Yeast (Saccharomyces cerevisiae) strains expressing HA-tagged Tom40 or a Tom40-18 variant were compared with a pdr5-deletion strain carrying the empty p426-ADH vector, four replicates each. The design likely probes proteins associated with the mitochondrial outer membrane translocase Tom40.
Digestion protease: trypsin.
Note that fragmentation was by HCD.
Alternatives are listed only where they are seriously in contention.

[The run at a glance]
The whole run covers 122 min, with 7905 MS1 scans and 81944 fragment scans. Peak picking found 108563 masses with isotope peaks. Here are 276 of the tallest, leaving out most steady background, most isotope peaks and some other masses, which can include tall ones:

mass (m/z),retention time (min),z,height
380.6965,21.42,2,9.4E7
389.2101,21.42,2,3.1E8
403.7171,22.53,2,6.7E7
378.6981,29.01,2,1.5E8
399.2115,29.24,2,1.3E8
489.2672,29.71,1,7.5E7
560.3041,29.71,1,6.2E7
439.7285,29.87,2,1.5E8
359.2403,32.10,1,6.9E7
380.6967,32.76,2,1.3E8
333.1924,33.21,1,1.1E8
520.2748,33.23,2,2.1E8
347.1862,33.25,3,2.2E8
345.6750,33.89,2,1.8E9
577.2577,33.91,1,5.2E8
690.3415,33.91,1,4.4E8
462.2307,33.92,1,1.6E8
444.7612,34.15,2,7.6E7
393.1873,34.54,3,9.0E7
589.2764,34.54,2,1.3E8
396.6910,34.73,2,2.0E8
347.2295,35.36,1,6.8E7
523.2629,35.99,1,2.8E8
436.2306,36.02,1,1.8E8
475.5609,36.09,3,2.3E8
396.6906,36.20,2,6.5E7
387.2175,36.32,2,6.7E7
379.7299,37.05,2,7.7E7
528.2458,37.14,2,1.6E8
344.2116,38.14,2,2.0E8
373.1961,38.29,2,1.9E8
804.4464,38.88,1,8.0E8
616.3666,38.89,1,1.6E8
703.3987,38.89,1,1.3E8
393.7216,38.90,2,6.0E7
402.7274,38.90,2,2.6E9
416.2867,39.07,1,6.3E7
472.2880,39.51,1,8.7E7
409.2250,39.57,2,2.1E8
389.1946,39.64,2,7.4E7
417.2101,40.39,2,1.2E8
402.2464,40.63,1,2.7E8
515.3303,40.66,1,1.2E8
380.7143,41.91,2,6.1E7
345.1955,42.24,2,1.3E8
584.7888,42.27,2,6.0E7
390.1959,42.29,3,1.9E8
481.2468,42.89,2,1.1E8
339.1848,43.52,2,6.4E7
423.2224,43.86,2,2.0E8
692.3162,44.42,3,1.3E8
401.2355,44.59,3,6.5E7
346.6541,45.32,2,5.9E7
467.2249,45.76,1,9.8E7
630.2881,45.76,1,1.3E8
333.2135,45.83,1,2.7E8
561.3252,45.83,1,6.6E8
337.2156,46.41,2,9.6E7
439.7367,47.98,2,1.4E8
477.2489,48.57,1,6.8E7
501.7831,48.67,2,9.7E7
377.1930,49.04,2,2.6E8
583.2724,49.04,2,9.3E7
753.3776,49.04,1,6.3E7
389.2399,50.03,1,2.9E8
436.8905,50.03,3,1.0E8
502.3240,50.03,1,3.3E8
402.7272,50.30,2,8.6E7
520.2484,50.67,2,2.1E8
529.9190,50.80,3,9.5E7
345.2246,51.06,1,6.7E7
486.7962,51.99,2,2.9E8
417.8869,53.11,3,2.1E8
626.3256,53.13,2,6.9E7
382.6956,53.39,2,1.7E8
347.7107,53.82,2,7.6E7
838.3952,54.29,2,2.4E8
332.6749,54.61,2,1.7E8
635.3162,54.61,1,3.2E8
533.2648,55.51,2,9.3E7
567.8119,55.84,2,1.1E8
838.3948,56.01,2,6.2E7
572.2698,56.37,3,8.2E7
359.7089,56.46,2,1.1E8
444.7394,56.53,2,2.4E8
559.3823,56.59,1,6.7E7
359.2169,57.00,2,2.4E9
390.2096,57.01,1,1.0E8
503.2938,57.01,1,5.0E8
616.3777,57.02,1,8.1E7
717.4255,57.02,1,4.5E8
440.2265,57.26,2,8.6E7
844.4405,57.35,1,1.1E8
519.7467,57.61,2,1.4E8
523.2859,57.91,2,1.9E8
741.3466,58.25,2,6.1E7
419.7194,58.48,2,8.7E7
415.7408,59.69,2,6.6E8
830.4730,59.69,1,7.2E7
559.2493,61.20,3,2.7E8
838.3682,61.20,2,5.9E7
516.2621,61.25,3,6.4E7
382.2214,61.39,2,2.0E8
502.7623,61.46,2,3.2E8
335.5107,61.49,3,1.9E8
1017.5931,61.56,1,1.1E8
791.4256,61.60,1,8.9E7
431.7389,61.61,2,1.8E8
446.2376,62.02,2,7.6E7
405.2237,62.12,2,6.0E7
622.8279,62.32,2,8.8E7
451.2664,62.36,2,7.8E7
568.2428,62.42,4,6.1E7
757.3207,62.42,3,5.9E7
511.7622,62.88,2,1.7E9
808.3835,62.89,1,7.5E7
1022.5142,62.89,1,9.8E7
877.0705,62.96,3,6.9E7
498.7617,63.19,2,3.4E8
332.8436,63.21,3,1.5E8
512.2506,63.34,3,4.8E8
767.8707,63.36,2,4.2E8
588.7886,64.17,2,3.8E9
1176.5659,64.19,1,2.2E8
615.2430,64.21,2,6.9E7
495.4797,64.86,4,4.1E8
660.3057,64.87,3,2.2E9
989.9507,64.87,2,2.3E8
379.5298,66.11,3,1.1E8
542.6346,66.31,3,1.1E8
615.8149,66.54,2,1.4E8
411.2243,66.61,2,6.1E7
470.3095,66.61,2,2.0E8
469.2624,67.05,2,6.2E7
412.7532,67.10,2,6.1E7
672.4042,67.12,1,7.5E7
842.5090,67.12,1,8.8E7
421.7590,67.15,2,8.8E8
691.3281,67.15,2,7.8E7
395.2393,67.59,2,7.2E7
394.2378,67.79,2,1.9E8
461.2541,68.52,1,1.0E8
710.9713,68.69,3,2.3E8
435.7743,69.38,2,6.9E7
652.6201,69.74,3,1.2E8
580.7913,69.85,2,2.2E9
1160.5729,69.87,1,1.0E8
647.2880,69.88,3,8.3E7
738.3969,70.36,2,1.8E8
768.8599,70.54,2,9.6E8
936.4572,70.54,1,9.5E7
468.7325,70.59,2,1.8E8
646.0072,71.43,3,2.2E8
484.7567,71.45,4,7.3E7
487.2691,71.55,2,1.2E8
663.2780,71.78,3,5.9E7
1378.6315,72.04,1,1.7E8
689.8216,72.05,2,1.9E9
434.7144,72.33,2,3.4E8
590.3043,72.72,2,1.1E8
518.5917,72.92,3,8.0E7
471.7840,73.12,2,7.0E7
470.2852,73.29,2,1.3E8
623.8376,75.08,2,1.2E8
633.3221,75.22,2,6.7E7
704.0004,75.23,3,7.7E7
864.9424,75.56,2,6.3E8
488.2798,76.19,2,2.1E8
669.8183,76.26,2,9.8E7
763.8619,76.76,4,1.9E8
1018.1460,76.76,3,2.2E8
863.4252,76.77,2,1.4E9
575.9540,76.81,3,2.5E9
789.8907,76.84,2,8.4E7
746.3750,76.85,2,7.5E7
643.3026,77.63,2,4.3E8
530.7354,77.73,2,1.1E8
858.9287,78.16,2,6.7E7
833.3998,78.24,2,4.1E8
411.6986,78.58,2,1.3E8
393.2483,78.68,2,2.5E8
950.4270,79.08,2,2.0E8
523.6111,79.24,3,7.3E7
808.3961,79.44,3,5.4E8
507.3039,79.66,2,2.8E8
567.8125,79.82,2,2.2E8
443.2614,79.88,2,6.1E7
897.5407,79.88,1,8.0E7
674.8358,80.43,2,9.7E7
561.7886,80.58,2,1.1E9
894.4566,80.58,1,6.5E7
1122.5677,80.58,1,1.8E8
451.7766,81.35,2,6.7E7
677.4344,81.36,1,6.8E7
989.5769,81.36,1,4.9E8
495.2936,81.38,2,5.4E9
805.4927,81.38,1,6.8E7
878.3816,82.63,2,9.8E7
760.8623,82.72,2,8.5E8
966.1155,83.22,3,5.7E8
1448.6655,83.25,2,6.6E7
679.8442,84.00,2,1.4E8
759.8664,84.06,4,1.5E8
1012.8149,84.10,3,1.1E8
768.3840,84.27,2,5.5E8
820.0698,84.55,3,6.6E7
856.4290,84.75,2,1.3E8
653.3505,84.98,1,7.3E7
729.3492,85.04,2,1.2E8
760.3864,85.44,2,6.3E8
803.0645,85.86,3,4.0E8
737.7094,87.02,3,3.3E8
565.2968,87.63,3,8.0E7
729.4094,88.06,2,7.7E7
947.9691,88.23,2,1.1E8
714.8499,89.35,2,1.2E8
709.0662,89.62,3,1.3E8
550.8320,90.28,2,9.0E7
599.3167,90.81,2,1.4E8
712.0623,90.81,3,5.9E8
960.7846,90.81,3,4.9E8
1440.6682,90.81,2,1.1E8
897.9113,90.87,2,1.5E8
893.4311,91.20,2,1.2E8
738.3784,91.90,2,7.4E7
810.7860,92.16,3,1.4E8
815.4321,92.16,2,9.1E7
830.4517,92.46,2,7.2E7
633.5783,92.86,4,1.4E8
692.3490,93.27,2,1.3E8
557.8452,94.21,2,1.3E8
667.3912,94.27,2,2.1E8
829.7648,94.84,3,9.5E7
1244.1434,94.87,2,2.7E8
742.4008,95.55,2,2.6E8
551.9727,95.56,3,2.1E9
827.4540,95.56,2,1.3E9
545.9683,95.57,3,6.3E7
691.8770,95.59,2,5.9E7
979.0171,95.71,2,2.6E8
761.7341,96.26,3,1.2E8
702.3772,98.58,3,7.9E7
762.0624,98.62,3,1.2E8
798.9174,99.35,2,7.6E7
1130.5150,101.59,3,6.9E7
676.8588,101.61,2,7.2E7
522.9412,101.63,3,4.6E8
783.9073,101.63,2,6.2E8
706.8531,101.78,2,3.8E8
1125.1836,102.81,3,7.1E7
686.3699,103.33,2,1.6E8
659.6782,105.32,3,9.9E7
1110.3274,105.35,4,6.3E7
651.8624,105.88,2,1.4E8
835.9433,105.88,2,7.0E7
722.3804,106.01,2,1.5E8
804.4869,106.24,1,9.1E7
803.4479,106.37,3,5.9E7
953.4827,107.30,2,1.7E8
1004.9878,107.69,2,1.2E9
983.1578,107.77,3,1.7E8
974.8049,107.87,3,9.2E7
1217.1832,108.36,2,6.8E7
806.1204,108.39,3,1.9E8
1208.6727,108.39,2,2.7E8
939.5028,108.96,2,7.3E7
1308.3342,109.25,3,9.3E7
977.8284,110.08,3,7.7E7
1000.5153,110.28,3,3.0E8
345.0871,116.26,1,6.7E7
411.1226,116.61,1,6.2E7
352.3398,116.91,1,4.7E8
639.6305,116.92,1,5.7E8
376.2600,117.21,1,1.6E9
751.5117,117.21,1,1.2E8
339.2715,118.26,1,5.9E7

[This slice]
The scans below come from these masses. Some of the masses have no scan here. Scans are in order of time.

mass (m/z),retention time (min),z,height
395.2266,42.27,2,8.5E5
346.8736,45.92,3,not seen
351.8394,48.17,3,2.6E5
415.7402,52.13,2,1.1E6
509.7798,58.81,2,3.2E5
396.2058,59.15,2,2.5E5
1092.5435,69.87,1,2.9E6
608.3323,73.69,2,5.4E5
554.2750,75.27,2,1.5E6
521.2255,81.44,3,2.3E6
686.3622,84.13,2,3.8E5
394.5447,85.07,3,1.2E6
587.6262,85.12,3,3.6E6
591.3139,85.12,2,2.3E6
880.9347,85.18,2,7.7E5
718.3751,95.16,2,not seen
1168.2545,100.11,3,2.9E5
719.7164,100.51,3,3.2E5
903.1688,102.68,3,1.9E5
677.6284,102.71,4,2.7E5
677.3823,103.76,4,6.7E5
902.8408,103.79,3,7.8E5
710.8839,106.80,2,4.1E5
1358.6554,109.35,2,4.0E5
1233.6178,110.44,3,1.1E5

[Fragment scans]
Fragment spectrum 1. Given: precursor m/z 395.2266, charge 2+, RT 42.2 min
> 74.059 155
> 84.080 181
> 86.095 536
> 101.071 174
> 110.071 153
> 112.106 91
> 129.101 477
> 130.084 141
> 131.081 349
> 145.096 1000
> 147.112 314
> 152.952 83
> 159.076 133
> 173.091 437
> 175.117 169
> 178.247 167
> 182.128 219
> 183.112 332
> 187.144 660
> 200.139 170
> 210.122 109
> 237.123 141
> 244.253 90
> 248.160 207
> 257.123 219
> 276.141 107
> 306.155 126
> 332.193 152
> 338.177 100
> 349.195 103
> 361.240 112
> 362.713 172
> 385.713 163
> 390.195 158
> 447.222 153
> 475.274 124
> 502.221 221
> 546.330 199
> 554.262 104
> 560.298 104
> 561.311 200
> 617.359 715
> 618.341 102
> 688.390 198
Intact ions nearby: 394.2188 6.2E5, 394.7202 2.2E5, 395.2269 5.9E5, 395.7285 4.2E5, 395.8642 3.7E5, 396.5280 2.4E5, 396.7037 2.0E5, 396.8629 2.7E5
Fragment matches:
  147.112 y1+
  248.160 y2+
  361.240 y3+
  617.359 y6+
  688.390 y7+
  173.091 b2+
  129.101 y1-H2O+
  130.084 y1-NH3+
  74.059 a1+
  145.096 a2+
  257.123 internal AAN
  84.080 immonium K-NH3
  86.095 immonium L/I
Proposed sequence: TAAANLTK (very high)

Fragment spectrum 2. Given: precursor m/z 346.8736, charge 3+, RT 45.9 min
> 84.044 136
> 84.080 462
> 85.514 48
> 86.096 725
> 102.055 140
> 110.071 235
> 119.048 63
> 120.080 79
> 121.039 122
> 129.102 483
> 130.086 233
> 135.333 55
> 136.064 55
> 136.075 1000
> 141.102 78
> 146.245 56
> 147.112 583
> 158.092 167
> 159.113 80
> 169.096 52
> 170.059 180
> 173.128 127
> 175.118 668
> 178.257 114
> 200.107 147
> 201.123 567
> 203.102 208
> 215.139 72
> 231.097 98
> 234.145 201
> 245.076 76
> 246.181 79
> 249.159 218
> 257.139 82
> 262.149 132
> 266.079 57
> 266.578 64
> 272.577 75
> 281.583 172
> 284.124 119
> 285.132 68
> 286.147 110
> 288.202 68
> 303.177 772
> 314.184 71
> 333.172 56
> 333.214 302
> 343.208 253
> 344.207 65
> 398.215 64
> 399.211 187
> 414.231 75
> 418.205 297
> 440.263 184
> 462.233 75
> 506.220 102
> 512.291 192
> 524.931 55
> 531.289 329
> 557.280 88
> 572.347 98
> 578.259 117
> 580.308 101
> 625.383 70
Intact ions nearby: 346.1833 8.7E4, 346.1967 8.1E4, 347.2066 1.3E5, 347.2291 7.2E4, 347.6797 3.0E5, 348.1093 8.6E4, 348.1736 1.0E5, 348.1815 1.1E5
Fragment matches:
  175.118 y1+
  262.149 y2+
  399.211 y3+
  200.107 y3++
  512.291 y4+
  625.383 y5+
  414.231 b4+
  158.092 y1-NH3+
  169.096 b2-NH3+
  284.124 b3-NH3+
  84.080 immonium K-NH3
  86.096 immonium L/I
  110.071 immonium H
Proposed sequence: KGDIIIHSR (very high)

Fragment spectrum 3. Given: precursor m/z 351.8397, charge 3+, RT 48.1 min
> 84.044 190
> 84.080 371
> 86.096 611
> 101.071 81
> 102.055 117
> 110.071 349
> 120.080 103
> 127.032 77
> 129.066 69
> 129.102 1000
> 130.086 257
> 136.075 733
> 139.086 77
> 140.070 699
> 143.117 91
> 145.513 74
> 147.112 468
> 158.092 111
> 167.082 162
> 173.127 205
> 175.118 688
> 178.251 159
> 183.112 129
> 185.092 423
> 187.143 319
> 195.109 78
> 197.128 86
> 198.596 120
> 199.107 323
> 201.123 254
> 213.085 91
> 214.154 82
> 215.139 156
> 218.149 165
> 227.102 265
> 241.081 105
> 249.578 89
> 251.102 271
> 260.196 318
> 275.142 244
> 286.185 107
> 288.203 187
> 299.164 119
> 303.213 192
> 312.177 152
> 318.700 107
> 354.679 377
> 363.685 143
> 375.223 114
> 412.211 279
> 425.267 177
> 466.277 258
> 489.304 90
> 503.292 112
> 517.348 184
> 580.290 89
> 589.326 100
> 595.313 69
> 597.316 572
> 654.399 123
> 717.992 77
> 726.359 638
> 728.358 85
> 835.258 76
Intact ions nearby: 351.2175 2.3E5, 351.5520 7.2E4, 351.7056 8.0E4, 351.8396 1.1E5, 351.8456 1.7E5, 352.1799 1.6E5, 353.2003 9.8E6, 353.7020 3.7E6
Fragment matches:
  175.118 y1+
  303.213 y2+
  466.277 y3+
  597.316 y4+
  299.164 y4++
  726.359 y5+
  363.685 y5++
  412.211 y6++
  275.142 y6+++
  158.092 y1-NH3+
  286.185 y2-NH3+
  580.290 y4-NH3+
  354.679 y5-H2O++
  213.085 b2-H2O+
  102.055 a1+
  84.044 immonium E-H2O
  84.080 immonium K-NH3
  136.075 immonium Y
Proposed sequence: ETPEMYKR (very high)

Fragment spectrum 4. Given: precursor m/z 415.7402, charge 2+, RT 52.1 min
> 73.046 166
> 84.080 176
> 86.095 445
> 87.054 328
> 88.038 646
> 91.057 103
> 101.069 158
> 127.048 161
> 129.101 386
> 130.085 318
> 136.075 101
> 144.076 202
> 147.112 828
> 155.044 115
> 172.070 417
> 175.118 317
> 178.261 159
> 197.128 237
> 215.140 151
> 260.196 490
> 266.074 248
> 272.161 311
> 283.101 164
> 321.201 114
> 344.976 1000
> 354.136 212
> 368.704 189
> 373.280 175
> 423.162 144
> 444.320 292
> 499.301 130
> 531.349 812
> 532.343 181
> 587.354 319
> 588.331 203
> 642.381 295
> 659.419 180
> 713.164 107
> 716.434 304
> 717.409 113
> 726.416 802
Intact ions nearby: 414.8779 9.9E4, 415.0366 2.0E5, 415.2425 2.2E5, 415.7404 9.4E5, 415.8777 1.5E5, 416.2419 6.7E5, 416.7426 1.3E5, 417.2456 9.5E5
Fragment matches:
  147.112 y1+
  260.196 y2+
  373.280 y3+
  444.320 y4+
  531.349 y5+
  659.419 y6+
  716.434 y7+
  172.070 b2+
  129.101 y1-H2O+
  130.085 y1-NH3+
  642.381 y6-NH3+
  321.201 y6-H2O++
  155.044 b2-NH3+
  283.101 b3-NH3+
  87.054 a1+
  144.076 a2+
  272.161 internal SAL
  84.080 immonium K-NH3
  86.095 immonium L/I
Proposed sequence: NGQSALIK (very high)

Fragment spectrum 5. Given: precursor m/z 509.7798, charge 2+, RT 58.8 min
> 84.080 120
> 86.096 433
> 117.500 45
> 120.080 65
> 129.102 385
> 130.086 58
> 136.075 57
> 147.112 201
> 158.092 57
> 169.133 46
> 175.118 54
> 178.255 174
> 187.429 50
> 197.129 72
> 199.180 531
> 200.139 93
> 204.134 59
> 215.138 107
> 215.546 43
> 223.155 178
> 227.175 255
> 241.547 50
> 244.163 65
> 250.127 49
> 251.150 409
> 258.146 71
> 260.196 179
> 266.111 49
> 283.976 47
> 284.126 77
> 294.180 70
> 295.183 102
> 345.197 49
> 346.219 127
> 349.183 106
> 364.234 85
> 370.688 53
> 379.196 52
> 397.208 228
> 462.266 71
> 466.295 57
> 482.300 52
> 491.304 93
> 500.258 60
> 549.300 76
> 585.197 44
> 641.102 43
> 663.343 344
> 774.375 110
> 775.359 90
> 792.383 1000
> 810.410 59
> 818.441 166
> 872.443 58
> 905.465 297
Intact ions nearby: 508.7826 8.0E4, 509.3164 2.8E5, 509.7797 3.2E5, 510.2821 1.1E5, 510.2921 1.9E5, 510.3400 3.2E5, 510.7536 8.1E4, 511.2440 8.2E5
Fragment matches:
  175.118 y1+
  349.183 y3+
  462.266 y4+
  549.300 y5+
  663.343 y6+
  792.383 y7+
  905.465 y8+
  227.175 b2+
  158.092 y1-NH3+
  774.375 y7-H2O+
  775.359 y7-NH3+
  199.180 a2+
  86.096 immonium L/I
Proposed sequence: ILENSISSR (very high)

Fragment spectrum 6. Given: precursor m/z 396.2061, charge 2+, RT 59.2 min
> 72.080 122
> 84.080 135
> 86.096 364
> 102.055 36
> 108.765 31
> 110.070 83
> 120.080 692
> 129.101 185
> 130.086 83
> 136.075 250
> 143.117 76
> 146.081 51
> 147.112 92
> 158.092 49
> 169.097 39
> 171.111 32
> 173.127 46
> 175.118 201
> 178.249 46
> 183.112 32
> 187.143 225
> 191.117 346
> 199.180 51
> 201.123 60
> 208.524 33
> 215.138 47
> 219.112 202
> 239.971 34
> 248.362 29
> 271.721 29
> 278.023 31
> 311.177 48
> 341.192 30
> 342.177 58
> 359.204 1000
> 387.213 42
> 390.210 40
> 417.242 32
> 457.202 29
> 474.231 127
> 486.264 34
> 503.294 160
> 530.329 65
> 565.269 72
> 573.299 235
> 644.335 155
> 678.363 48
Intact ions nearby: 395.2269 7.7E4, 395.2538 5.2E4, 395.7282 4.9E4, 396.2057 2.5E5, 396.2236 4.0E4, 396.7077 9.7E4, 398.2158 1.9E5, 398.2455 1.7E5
Fragment matches:
  175.118 y1+
  359.204 y3+
  474.231 y4+
  573.299 y5+
  644.335 y6+
  219.112 b2+
  158.092 y1-NH3+
  341.192 y3-H2O+
  342.177 y3-NH3+
  457.202 y4-NH3+
  191.117 a2+
  143.117 internal AV-CO
  171.111 internal AV
  72.080 immonium V
  120.080 immonium F
Proposed sequence: FAVDPSR (very high)

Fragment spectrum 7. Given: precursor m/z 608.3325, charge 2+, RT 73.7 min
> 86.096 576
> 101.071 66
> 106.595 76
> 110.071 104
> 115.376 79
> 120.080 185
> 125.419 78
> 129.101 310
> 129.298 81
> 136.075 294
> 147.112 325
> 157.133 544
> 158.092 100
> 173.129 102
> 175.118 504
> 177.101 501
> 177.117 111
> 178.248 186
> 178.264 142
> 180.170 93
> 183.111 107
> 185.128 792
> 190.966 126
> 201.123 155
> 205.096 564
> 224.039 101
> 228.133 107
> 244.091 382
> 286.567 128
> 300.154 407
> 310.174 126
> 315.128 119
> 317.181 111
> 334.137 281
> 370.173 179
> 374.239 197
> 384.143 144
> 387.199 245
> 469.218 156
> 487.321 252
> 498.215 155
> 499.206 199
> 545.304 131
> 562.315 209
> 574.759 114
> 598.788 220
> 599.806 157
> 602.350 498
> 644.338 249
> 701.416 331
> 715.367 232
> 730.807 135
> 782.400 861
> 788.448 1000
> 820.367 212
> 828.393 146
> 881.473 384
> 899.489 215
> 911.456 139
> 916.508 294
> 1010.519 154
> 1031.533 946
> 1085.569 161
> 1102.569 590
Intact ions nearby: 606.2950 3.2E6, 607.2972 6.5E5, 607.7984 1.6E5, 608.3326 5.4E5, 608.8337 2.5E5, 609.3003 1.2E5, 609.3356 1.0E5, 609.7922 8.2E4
Fragment matches:
  147.112 y1+
  374.239 y3+
  487.321 y4+
  602.350 y5+
  701.416 y6+
  788.448 y7+
  916.508 y8+
  1031.533 y9+
  1102.569 y10+
  185.128 b2+
  300.154 b3+
  129.101 y1-H2O+
  498.215 b5-NH3+
  157.133 a2+
  228.133 internal LN
  244.091 internal DQ
  315.128 internal ADQ
  86.096 immonium L/I
  101.071 immonium Q
Proposed sequence: IADQSVDLNLK (very high)

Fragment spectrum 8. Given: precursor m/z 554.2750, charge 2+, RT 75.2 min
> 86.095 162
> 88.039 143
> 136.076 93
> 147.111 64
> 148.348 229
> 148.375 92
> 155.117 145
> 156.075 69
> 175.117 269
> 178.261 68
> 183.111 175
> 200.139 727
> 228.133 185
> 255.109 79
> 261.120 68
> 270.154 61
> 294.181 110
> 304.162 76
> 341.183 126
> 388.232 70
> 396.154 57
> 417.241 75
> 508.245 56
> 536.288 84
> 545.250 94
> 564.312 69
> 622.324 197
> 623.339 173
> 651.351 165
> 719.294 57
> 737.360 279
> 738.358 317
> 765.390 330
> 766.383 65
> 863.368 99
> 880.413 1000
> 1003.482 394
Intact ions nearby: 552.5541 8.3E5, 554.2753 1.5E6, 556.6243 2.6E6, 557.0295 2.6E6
Fragment matches:
  175.117 y1+
  304.162 y2+
  417.241 y3+
  564.312 y4+
  651.351 y5+
  765.390 y6+
  880.413 y7+
  228.133 b2+
  200.139 a2+
  86.095 immonium L/I
  88.039 immonium D
Proposed sequence: NLDNSFIER (very high)

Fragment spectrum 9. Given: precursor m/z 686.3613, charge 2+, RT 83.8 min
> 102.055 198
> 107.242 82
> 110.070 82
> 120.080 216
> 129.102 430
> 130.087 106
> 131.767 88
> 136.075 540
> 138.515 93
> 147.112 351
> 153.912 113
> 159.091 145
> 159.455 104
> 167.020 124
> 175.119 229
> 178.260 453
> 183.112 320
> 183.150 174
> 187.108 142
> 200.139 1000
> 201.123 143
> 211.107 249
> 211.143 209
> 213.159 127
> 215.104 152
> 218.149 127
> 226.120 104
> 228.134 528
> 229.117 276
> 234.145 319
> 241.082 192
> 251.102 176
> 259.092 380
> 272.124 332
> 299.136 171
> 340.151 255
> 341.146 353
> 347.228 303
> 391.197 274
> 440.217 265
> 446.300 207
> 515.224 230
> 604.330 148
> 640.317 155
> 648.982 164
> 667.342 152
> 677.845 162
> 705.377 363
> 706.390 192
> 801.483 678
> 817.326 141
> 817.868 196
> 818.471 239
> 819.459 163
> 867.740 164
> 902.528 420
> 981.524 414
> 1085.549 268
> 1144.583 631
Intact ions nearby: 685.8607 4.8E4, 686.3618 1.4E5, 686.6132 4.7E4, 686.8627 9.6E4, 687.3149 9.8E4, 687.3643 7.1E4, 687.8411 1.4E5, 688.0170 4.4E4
Fragment matches:
  218.149 y2+
  604.330 y6+
  705.377 y7+
  981.524 y9+
  1144.583 y10+
  228.134 b2+
  391.197 b3+
  667.342 b5+
  201.123 y2-NH3+
  211.107 b2-NH3+
  200.139 a2+
  677.845 p-NH3++
  440.217 internal IYY
  102.055 immonium E
  136.075 immonium Y
Proposed sequence: NIYYITGESLKA (very high)

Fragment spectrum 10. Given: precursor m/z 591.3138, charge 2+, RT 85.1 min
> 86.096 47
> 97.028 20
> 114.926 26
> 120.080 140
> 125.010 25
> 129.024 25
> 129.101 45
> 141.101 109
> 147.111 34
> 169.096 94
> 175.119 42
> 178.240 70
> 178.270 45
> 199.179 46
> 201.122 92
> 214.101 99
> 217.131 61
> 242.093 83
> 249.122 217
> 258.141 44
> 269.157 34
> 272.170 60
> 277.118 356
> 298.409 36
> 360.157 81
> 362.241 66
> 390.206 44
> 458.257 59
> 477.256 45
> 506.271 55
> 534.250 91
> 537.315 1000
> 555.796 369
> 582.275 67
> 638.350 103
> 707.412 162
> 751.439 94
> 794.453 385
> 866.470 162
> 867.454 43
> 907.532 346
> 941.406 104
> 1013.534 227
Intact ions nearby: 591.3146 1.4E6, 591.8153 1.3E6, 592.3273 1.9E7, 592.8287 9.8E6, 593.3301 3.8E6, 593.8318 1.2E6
Fragment matches:
  147.111 y1+
  362.241 y3+
  638.350 y5+
  751.439 y6+
  866.470 y7+
  1013.534 y8+
  555.796 y9++
  169.096 b2+
  141.101 a2+
  360.157 internal PFD
  390.206 internal LFE
  86.096 immonium L/I
  120.080 immonium F
Proposed sequence: APFDLFESKK (very high)

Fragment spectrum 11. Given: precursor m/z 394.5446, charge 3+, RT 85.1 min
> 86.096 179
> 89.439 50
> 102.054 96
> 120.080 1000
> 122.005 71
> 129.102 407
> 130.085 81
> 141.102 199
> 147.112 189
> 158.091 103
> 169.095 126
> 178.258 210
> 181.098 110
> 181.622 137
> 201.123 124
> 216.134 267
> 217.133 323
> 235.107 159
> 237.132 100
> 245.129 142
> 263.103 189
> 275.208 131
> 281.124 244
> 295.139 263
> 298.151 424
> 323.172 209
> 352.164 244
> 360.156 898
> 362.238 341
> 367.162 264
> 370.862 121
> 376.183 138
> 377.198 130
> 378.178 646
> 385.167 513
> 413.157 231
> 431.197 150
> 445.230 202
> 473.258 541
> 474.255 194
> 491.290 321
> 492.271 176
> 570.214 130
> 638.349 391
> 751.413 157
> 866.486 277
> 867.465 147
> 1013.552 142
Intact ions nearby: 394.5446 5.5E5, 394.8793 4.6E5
Same neutral mass as scan 10, in a different charge state and at about the same time. The peaks in common include that scan's b2+, y1+, y3+ and y5+.
Fragment matches:
  147.112 y1+
  275.208 y2+
  362.238 y3+
  181.622 y3++
  491.290 y4+
  638.349 y5+
  370.862 y9+++
  169.095 b2+
  431.197 b4+
  129.102 y1-H2O+
  130.085 y1-NH3+
  474.255 y4-NH3+
  298.151 b3-H2O+
  141.102 a2+
  360.156 internal PFD
  376.183 internal FDL
  86.096 immonium L/I
  102.054 immonium E
  120.080 immonium F
Proposed sequence: APFDLFESKK (very high)

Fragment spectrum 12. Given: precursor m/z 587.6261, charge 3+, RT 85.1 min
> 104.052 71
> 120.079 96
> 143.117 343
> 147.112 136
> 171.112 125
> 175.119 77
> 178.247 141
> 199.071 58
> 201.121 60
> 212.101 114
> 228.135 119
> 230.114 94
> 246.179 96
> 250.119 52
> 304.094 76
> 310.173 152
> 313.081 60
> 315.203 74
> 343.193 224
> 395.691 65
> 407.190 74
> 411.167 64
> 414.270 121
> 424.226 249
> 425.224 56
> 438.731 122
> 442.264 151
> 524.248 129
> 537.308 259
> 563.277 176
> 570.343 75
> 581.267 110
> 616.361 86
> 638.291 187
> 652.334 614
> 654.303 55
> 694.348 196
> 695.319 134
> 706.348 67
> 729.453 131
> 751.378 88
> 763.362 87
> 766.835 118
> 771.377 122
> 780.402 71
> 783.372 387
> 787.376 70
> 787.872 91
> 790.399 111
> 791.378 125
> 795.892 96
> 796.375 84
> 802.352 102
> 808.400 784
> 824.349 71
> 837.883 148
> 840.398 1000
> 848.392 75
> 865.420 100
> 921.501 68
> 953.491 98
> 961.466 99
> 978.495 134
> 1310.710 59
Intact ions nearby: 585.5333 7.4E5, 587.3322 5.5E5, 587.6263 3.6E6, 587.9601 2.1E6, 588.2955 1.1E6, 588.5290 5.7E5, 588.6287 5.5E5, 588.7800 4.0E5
Fragment matches:
  147.112 y1+
  310.173 y2+
  424.226 y3+
  537.308 y4+
  652.334 y5+
  783.372 y6+
  840.398 y7+
  953.491 y8+
  795.892 y14++
  171.112 b2+
  581.267 b6+
  694.348 b7+
  808.400 b8+
  978.495 b10+
  407.190 y3-NH3+
  787.376 y14-NH3++
  790.399 b8-H2O+
  791.378 b8-NH3+
  395.691 b8-H2O++
  961.466 b10-NH3+
  143.117 a2+
  780.402 a8+
  228.135 internal LN
  104.052 immonium M
  787.872 y14-NH3++ 13C
Proposed sequence: GLSGHELNLGMDINYK (very high)

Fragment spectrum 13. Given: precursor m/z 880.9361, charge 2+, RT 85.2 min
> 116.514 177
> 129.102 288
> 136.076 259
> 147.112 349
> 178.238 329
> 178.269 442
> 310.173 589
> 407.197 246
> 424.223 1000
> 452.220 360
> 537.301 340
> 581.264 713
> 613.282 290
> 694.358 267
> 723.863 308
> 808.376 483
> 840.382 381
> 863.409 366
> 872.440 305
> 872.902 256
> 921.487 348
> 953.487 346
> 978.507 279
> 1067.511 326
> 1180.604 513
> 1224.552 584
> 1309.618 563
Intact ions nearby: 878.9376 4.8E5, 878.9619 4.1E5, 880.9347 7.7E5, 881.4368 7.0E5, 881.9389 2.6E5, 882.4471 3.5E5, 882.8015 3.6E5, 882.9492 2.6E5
Same neutral mass as scan 12, at another charge and at about the same time. Shared peaks include scan 12's b7+, b10+, y1+, y2+, y3+, y4+, y7+ and y8+.
Fragment matches:
  147.112 y1+
  310.173 y2+
  424.223 y3+
  537.301 y4+
  840.382 y7+
  953.487 y8+
  1067.511 y9+
  1180.604 y10+
  723.863 y12++
  452.220 b5+
  581.264 b6+
  694.358 b7+
  921.487 b9+
  978.507 b10+
  1224.552 b12+
  129.102 y1-H2O+
  407.197 y3-NH3+
  136.076 immonium Y
Proposed sequence: GLSGHELNLGMDINYK (very high)

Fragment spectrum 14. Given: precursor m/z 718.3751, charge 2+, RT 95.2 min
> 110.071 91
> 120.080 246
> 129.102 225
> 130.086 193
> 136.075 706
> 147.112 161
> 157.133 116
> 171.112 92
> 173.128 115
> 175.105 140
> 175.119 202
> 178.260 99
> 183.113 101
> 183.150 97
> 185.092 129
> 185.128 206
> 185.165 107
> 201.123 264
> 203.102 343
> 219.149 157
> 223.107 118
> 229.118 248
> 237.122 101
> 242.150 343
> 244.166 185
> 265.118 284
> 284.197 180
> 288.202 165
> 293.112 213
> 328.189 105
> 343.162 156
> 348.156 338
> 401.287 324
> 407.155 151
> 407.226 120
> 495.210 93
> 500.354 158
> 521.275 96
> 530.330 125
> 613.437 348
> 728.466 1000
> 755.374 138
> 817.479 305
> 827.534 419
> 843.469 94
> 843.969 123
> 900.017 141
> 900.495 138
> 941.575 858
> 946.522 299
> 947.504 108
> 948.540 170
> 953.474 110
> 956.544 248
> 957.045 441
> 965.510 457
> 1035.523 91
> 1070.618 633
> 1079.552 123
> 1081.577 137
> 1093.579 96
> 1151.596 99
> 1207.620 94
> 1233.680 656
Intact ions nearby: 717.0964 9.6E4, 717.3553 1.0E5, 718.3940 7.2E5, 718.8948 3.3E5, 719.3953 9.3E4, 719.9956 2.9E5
Fragment matches:
  175.119 y1+
  288.202 y2+
  530.330 y4+
  817.479 y7+
  946.522 y8+
  1093.579 y9+
  1207.620 y10+
  229.118 b2+
  343.162 b3+
  201.123 a2+
  120.080 immonium F
Proposed sequence: IDNFESSIIEIR (very high)
Probably co-isolated: TTYENVDLVLIR/2 at m/z 718.39, with b2+ 203.102, y3+ 401.287, b4+ 495.210, y4+ 500.354, y5+ 613.437, y6+ 728.466, y7+ 827.534, y8+ 941.575, y9+ 1070.618, y10+ 1233.680

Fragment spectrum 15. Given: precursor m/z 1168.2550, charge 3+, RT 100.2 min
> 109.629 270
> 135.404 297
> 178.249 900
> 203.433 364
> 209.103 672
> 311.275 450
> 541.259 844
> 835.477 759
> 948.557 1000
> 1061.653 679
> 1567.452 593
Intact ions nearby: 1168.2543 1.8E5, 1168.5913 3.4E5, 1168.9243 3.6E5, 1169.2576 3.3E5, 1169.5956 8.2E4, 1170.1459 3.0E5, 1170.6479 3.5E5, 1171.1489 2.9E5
Fragment matches:
  835.477 y7+
  948.557 y8+
  1061.653 y9+
  209.103 b2+
  541.259 b5+
Proposed sequence: HAFANPDKPALIYEADDESDNKIITFGELLR (low)

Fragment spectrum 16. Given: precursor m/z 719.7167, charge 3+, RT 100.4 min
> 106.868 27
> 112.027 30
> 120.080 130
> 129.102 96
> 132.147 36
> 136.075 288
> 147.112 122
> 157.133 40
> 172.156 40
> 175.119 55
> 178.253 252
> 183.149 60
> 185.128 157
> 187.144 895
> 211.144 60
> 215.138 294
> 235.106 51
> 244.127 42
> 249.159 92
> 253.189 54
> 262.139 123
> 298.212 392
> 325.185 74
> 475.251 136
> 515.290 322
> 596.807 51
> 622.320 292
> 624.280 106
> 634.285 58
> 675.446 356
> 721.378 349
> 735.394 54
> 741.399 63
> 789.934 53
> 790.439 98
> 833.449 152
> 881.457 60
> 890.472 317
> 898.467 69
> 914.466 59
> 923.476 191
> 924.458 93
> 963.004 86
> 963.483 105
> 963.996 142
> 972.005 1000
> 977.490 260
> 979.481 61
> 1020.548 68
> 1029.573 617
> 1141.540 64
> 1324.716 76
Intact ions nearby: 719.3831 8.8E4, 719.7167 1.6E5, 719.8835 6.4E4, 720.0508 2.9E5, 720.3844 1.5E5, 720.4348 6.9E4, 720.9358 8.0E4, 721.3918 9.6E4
Fragment matches:
  147.112 y1+
  262.139 y2+
  475.251 y5+
  622.320 y6+
  735.394 y7+
  923.476 y9+
  789.934 y15++
  833.449 y16++
  890.472 y17++
  972.005 y18++
  215.138 b2+
  129.102 y1-H2O+
  244.127 y2-H2O+
  881.457 y17-H2O++
  963.004 y18-H2O++
  963.483 y18-NH3++
  914.466 b8-NH3+
  187.144 a2+
  120.080 immonium F
  136.075 immonium Y
  790.439 y15++ 13C
Proposed sequence: TLYNSVRPFGVSTIFGGVDK (very high)

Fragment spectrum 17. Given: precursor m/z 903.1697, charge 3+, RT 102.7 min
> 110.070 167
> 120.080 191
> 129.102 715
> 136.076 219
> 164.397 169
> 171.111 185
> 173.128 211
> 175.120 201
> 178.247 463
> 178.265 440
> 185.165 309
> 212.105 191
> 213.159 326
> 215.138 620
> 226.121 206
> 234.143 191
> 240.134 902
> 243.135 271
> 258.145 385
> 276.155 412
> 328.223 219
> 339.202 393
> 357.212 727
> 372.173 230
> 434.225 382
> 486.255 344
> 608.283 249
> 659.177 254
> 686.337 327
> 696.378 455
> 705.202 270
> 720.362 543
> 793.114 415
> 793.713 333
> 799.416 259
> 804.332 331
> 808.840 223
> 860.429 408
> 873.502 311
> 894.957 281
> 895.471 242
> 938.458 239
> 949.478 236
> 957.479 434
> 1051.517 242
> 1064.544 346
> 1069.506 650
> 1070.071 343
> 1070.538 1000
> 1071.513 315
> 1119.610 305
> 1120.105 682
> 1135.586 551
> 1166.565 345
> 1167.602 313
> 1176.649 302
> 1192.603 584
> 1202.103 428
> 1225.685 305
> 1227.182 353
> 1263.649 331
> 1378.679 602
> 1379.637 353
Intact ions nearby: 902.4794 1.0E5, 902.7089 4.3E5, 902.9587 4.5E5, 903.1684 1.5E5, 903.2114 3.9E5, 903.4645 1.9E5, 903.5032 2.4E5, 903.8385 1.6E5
Fragment matches:
  434.225 y4+
  873.502 y8+
  1135.586 y10+
  799.416 y14++
  1070.071 y19++
  1119.610 y20++
  1225.685 y22++
  258.145 b2+
  357.212 b3+
  129.102 y1-H2O+
  486.255 y9-NH3++
  240.134 b2-H2O+
  339.202 b3-H2O+
  328.223 internal ILT
  120.080 immonium F
  136.076 immonium Y
  1120.105 y20++ 13C
Proposed sequence: EKVIVILTDVYGNKFN(+0.98)NVLLTADK (moderate); EKVIVILTDVYGN(+0.98)KFNNVLLTADK (very low)

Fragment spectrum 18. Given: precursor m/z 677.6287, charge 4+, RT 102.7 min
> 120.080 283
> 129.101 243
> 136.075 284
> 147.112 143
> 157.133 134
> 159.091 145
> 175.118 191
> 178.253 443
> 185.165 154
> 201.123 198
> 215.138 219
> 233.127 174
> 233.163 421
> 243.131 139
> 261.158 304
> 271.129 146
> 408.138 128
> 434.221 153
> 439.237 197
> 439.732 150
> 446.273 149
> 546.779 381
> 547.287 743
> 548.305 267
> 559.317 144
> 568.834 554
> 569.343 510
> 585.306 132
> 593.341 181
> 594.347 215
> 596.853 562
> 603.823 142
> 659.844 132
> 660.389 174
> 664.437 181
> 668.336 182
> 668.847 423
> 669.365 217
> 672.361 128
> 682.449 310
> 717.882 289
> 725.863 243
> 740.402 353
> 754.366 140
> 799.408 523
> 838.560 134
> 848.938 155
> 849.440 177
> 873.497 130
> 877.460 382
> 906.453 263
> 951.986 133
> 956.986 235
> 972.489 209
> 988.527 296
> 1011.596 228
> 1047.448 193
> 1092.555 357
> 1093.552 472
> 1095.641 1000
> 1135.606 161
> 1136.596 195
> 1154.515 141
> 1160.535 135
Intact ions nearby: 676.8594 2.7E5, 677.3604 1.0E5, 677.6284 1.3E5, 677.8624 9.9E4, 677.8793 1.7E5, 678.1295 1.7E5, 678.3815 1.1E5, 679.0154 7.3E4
Fragment matches:
  147.112 y1+
  434.221 y4+
  660.389 y6+
  873.497 y8+
  988.527 y9+
  1135.606 y10+
  717.882 y13++
  799.408 y14++
  848.938 y15++
  906.453 y16++
  956.986 y17++
  682.449 b6+
  1011.596 b9+
  129.101 y1-H2O+
  664.437 b6-H2O+
  120.080 immonium F
  136.075 immonium Y
  849.440 y15++ 13C
Proposed sequence: EKVIVILTDVYGNKFN(+0.98)NVLLTADK (high); EKVIVILTDVYGNKFNN(+0.98)VLLTADK (very low)

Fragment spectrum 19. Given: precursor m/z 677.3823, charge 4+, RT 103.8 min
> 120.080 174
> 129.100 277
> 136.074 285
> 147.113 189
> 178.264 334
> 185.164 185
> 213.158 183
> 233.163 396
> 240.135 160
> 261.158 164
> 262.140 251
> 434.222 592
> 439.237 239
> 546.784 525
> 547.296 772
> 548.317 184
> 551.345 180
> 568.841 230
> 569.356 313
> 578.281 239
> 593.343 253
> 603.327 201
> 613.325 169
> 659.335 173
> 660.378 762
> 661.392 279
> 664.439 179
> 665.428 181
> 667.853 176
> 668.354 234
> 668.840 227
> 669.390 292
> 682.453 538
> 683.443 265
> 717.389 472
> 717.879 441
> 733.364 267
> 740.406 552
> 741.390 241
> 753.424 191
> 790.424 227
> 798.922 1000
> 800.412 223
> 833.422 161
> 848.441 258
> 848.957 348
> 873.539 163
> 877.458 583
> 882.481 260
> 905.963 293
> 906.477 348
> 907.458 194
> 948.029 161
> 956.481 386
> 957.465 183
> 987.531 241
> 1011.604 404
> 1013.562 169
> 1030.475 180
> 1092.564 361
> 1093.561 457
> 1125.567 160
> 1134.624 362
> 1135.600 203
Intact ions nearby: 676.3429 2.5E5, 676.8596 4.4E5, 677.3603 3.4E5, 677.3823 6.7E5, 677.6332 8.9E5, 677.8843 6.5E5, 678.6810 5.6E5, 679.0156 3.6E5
Compared with scan 18, the neutral mass is about 0.99 Da lighter. The peaks in common include scan 18's b6+, b9+, y1+ and y4+. Shifted by that mass, divided by the ion's charge: that scan's y9+ to 987.531, y10+ to 1134.624, y13++ to 717.389, y14++ to 798.922, y15++ to 848.441.
Fragment matches:
  147.113 y1+
  262.140 y2+
  434.222 y4+
  987.531 y9+
  1134.624 y10+
  717.389 y13++
  798.922 y14++
  848.441 y15++
  905.963 y16++
  956.481 y17++
  569.356 b5+
  682.453 b6+
  1011.604 b9+
  129.100 y1-H2O+
  790.424 y14-NH3++
  240.135 b2-H2O+
  551.345 b5-H2O+
  664.439 b6-H2O+
  665.428 b6-NH3+
  120.080 immonium F
  136.074 immonium Y
Proposed sequence: EKVIVILTDVYGNKFNNVLLTADK (very high)

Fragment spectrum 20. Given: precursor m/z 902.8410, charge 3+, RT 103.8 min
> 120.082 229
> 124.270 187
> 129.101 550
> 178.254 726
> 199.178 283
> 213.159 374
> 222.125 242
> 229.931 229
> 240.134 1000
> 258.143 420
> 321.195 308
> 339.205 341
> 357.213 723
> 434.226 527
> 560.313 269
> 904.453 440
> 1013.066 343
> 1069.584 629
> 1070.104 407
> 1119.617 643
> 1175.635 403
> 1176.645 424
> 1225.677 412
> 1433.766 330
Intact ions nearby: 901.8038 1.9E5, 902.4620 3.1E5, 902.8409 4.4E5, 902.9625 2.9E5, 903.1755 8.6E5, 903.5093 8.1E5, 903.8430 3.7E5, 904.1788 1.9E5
Fragment matches:
  434.226 y4+
  1433.766 y13+
  1069.584 y19++
  1175.635 y21++
  258.143 b2+
  357.213 b3+
  129.101 y1-H2O+
  240.134 b2-H2O+
  339.205 b3-H2O+
  213.159 internal VI
  120.082 immonium F
Proposed sequence: EKVIVILTDVYGNKFNNVLLTADK (low)

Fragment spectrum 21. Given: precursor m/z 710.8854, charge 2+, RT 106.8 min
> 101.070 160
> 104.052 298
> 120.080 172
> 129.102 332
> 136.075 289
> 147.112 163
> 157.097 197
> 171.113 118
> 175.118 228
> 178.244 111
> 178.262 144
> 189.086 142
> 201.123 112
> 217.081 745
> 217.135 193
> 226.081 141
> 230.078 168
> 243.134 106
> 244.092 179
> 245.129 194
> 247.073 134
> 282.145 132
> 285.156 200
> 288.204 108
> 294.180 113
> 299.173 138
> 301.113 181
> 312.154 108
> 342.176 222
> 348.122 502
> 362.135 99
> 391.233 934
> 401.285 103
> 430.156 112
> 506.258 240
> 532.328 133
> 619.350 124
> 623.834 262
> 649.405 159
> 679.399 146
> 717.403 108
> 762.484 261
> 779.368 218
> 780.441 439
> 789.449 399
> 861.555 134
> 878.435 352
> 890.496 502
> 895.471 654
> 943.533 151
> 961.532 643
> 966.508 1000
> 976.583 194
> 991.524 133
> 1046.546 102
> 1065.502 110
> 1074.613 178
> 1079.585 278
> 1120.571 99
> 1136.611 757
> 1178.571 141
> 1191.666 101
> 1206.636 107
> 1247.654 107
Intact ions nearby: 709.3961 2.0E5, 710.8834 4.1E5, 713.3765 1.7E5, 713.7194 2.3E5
Fragment matches:
  175.118 y1+
  288.204 y2+
  401.285 y3+
  532.328 y4+
  679.399 y5+
  780.441 y6+
  895.471 y7+
  966.508 y8+
  1079.585 y9+
  1136.611 y10+
  157.097 b2+
  285.156 b3+
  342.176 b4+
  878.435 y7-NH3+
  1247.654 y11-NH3+
  623.834 y11-H2O++
  129.102 a2+
  299.173 internal QGL
  101.070 immonium Q
  104.052 immonium M
  120.080 immonium F
Proposed sequence: GVQGLADTFMLLR (very high)

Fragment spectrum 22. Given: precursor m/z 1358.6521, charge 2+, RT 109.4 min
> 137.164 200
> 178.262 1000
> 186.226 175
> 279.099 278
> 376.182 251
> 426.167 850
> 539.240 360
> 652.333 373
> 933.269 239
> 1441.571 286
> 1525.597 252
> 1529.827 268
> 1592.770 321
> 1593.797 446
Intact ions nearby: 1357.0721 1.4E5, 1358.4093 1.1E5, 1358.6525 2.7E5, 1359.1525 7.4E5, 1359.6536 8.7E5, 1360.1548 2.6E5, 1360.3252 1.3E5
Fragment matches:
  1592.770 y12+
  279.099 b2+
  426.167 b3+
  539.240 b4+
  652.333 b5+
Proposed sequence: YDFLIVEDEPYYFLQM(+15.99)NPYIK (high)

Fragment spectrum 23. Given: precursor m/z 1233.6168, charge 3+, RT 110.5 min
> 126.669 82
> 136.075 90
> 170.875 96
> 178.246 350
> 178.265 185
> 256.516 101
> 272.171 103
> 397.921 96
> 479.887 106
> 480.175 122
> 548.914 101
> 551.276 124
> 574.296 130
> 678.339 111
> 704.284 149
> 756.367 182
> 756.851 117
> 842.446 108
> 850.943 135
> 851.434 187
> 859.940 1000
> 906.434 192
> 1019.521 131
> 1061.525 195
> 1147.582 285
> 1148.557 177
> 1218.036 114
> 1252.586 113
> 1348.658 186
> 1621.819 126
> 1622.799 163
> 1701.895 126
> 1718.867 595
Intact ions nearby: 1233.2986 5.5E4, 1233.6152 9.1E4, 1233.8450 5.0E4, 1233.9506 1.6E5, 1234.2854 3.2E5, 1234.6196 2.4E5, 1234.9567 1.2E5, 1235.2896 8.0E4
Fragment matches:
  1621.819 y14+
  1718.867 y15+
  859.940 y15++
  906.434 b8+
  1019.521 b9+
  1147.582 b10+
  1348.658 b12+
  850.943 y15-H2O++
  851.434 y15-NH3++
  480.175 internal SNYD
  136.075 immonium Y
Proposed sequence: IPGFTFQDLQSNYDLGLAPPLQDFYTVLSSSHK (low)

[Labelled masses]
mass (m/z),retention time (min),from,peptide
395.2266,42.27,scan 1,TAAANLTK
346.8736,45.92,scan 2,KGDIIIHSR
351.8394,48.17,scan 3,ETPEMYKR
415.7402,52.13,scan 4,NGQSALIK
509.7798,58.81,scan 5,ILENSISSR
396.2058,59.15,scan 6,FAVDPSR
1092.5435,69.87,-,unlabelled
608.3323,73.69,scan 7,IADQSVDLNLK
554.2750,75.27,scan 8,NLDNSFIER
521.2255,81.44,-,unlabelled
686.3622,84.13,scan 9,NIYYITGESLKA
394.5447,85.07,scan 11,APFDLFESKK
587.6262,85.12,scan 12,GLSGHELNLGMDINYK
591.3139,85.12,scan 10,APFDLFESKK
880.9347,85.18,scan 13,GLSGHELNLGMDINYK
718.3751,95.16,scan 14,IDNFESSIIEIR
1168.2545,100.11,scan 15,HAFANPDKPALIYEADDESDNKIITFGELLR (uncertain)
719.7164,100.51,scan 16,TLYNSVRPFGVSTIFGGVDK
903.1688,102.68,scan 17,EKVIVILTDVYGNKFN(+0.98)NVLLTADK (site uncertain)
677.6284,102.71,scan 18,EKVIVILTDVYGNKFN(+0.98)NVLLTADK (site uncertain)
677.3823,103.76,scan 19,EKVIVILTDVYGNKFNNVLLTADK
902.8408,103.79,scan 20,EKVIVILTDVYGNKFNNVLLTADK (uncertain)
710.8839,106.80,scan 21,GVQGLADTFMLLR
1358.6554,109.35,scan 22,YDFLIVEDEPYYFLQM(+15.99)NPYIK
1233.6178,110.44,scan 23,IPGFTFQDLQSNYDLGLAPPLQDFYTVLSSSHK (uncertain)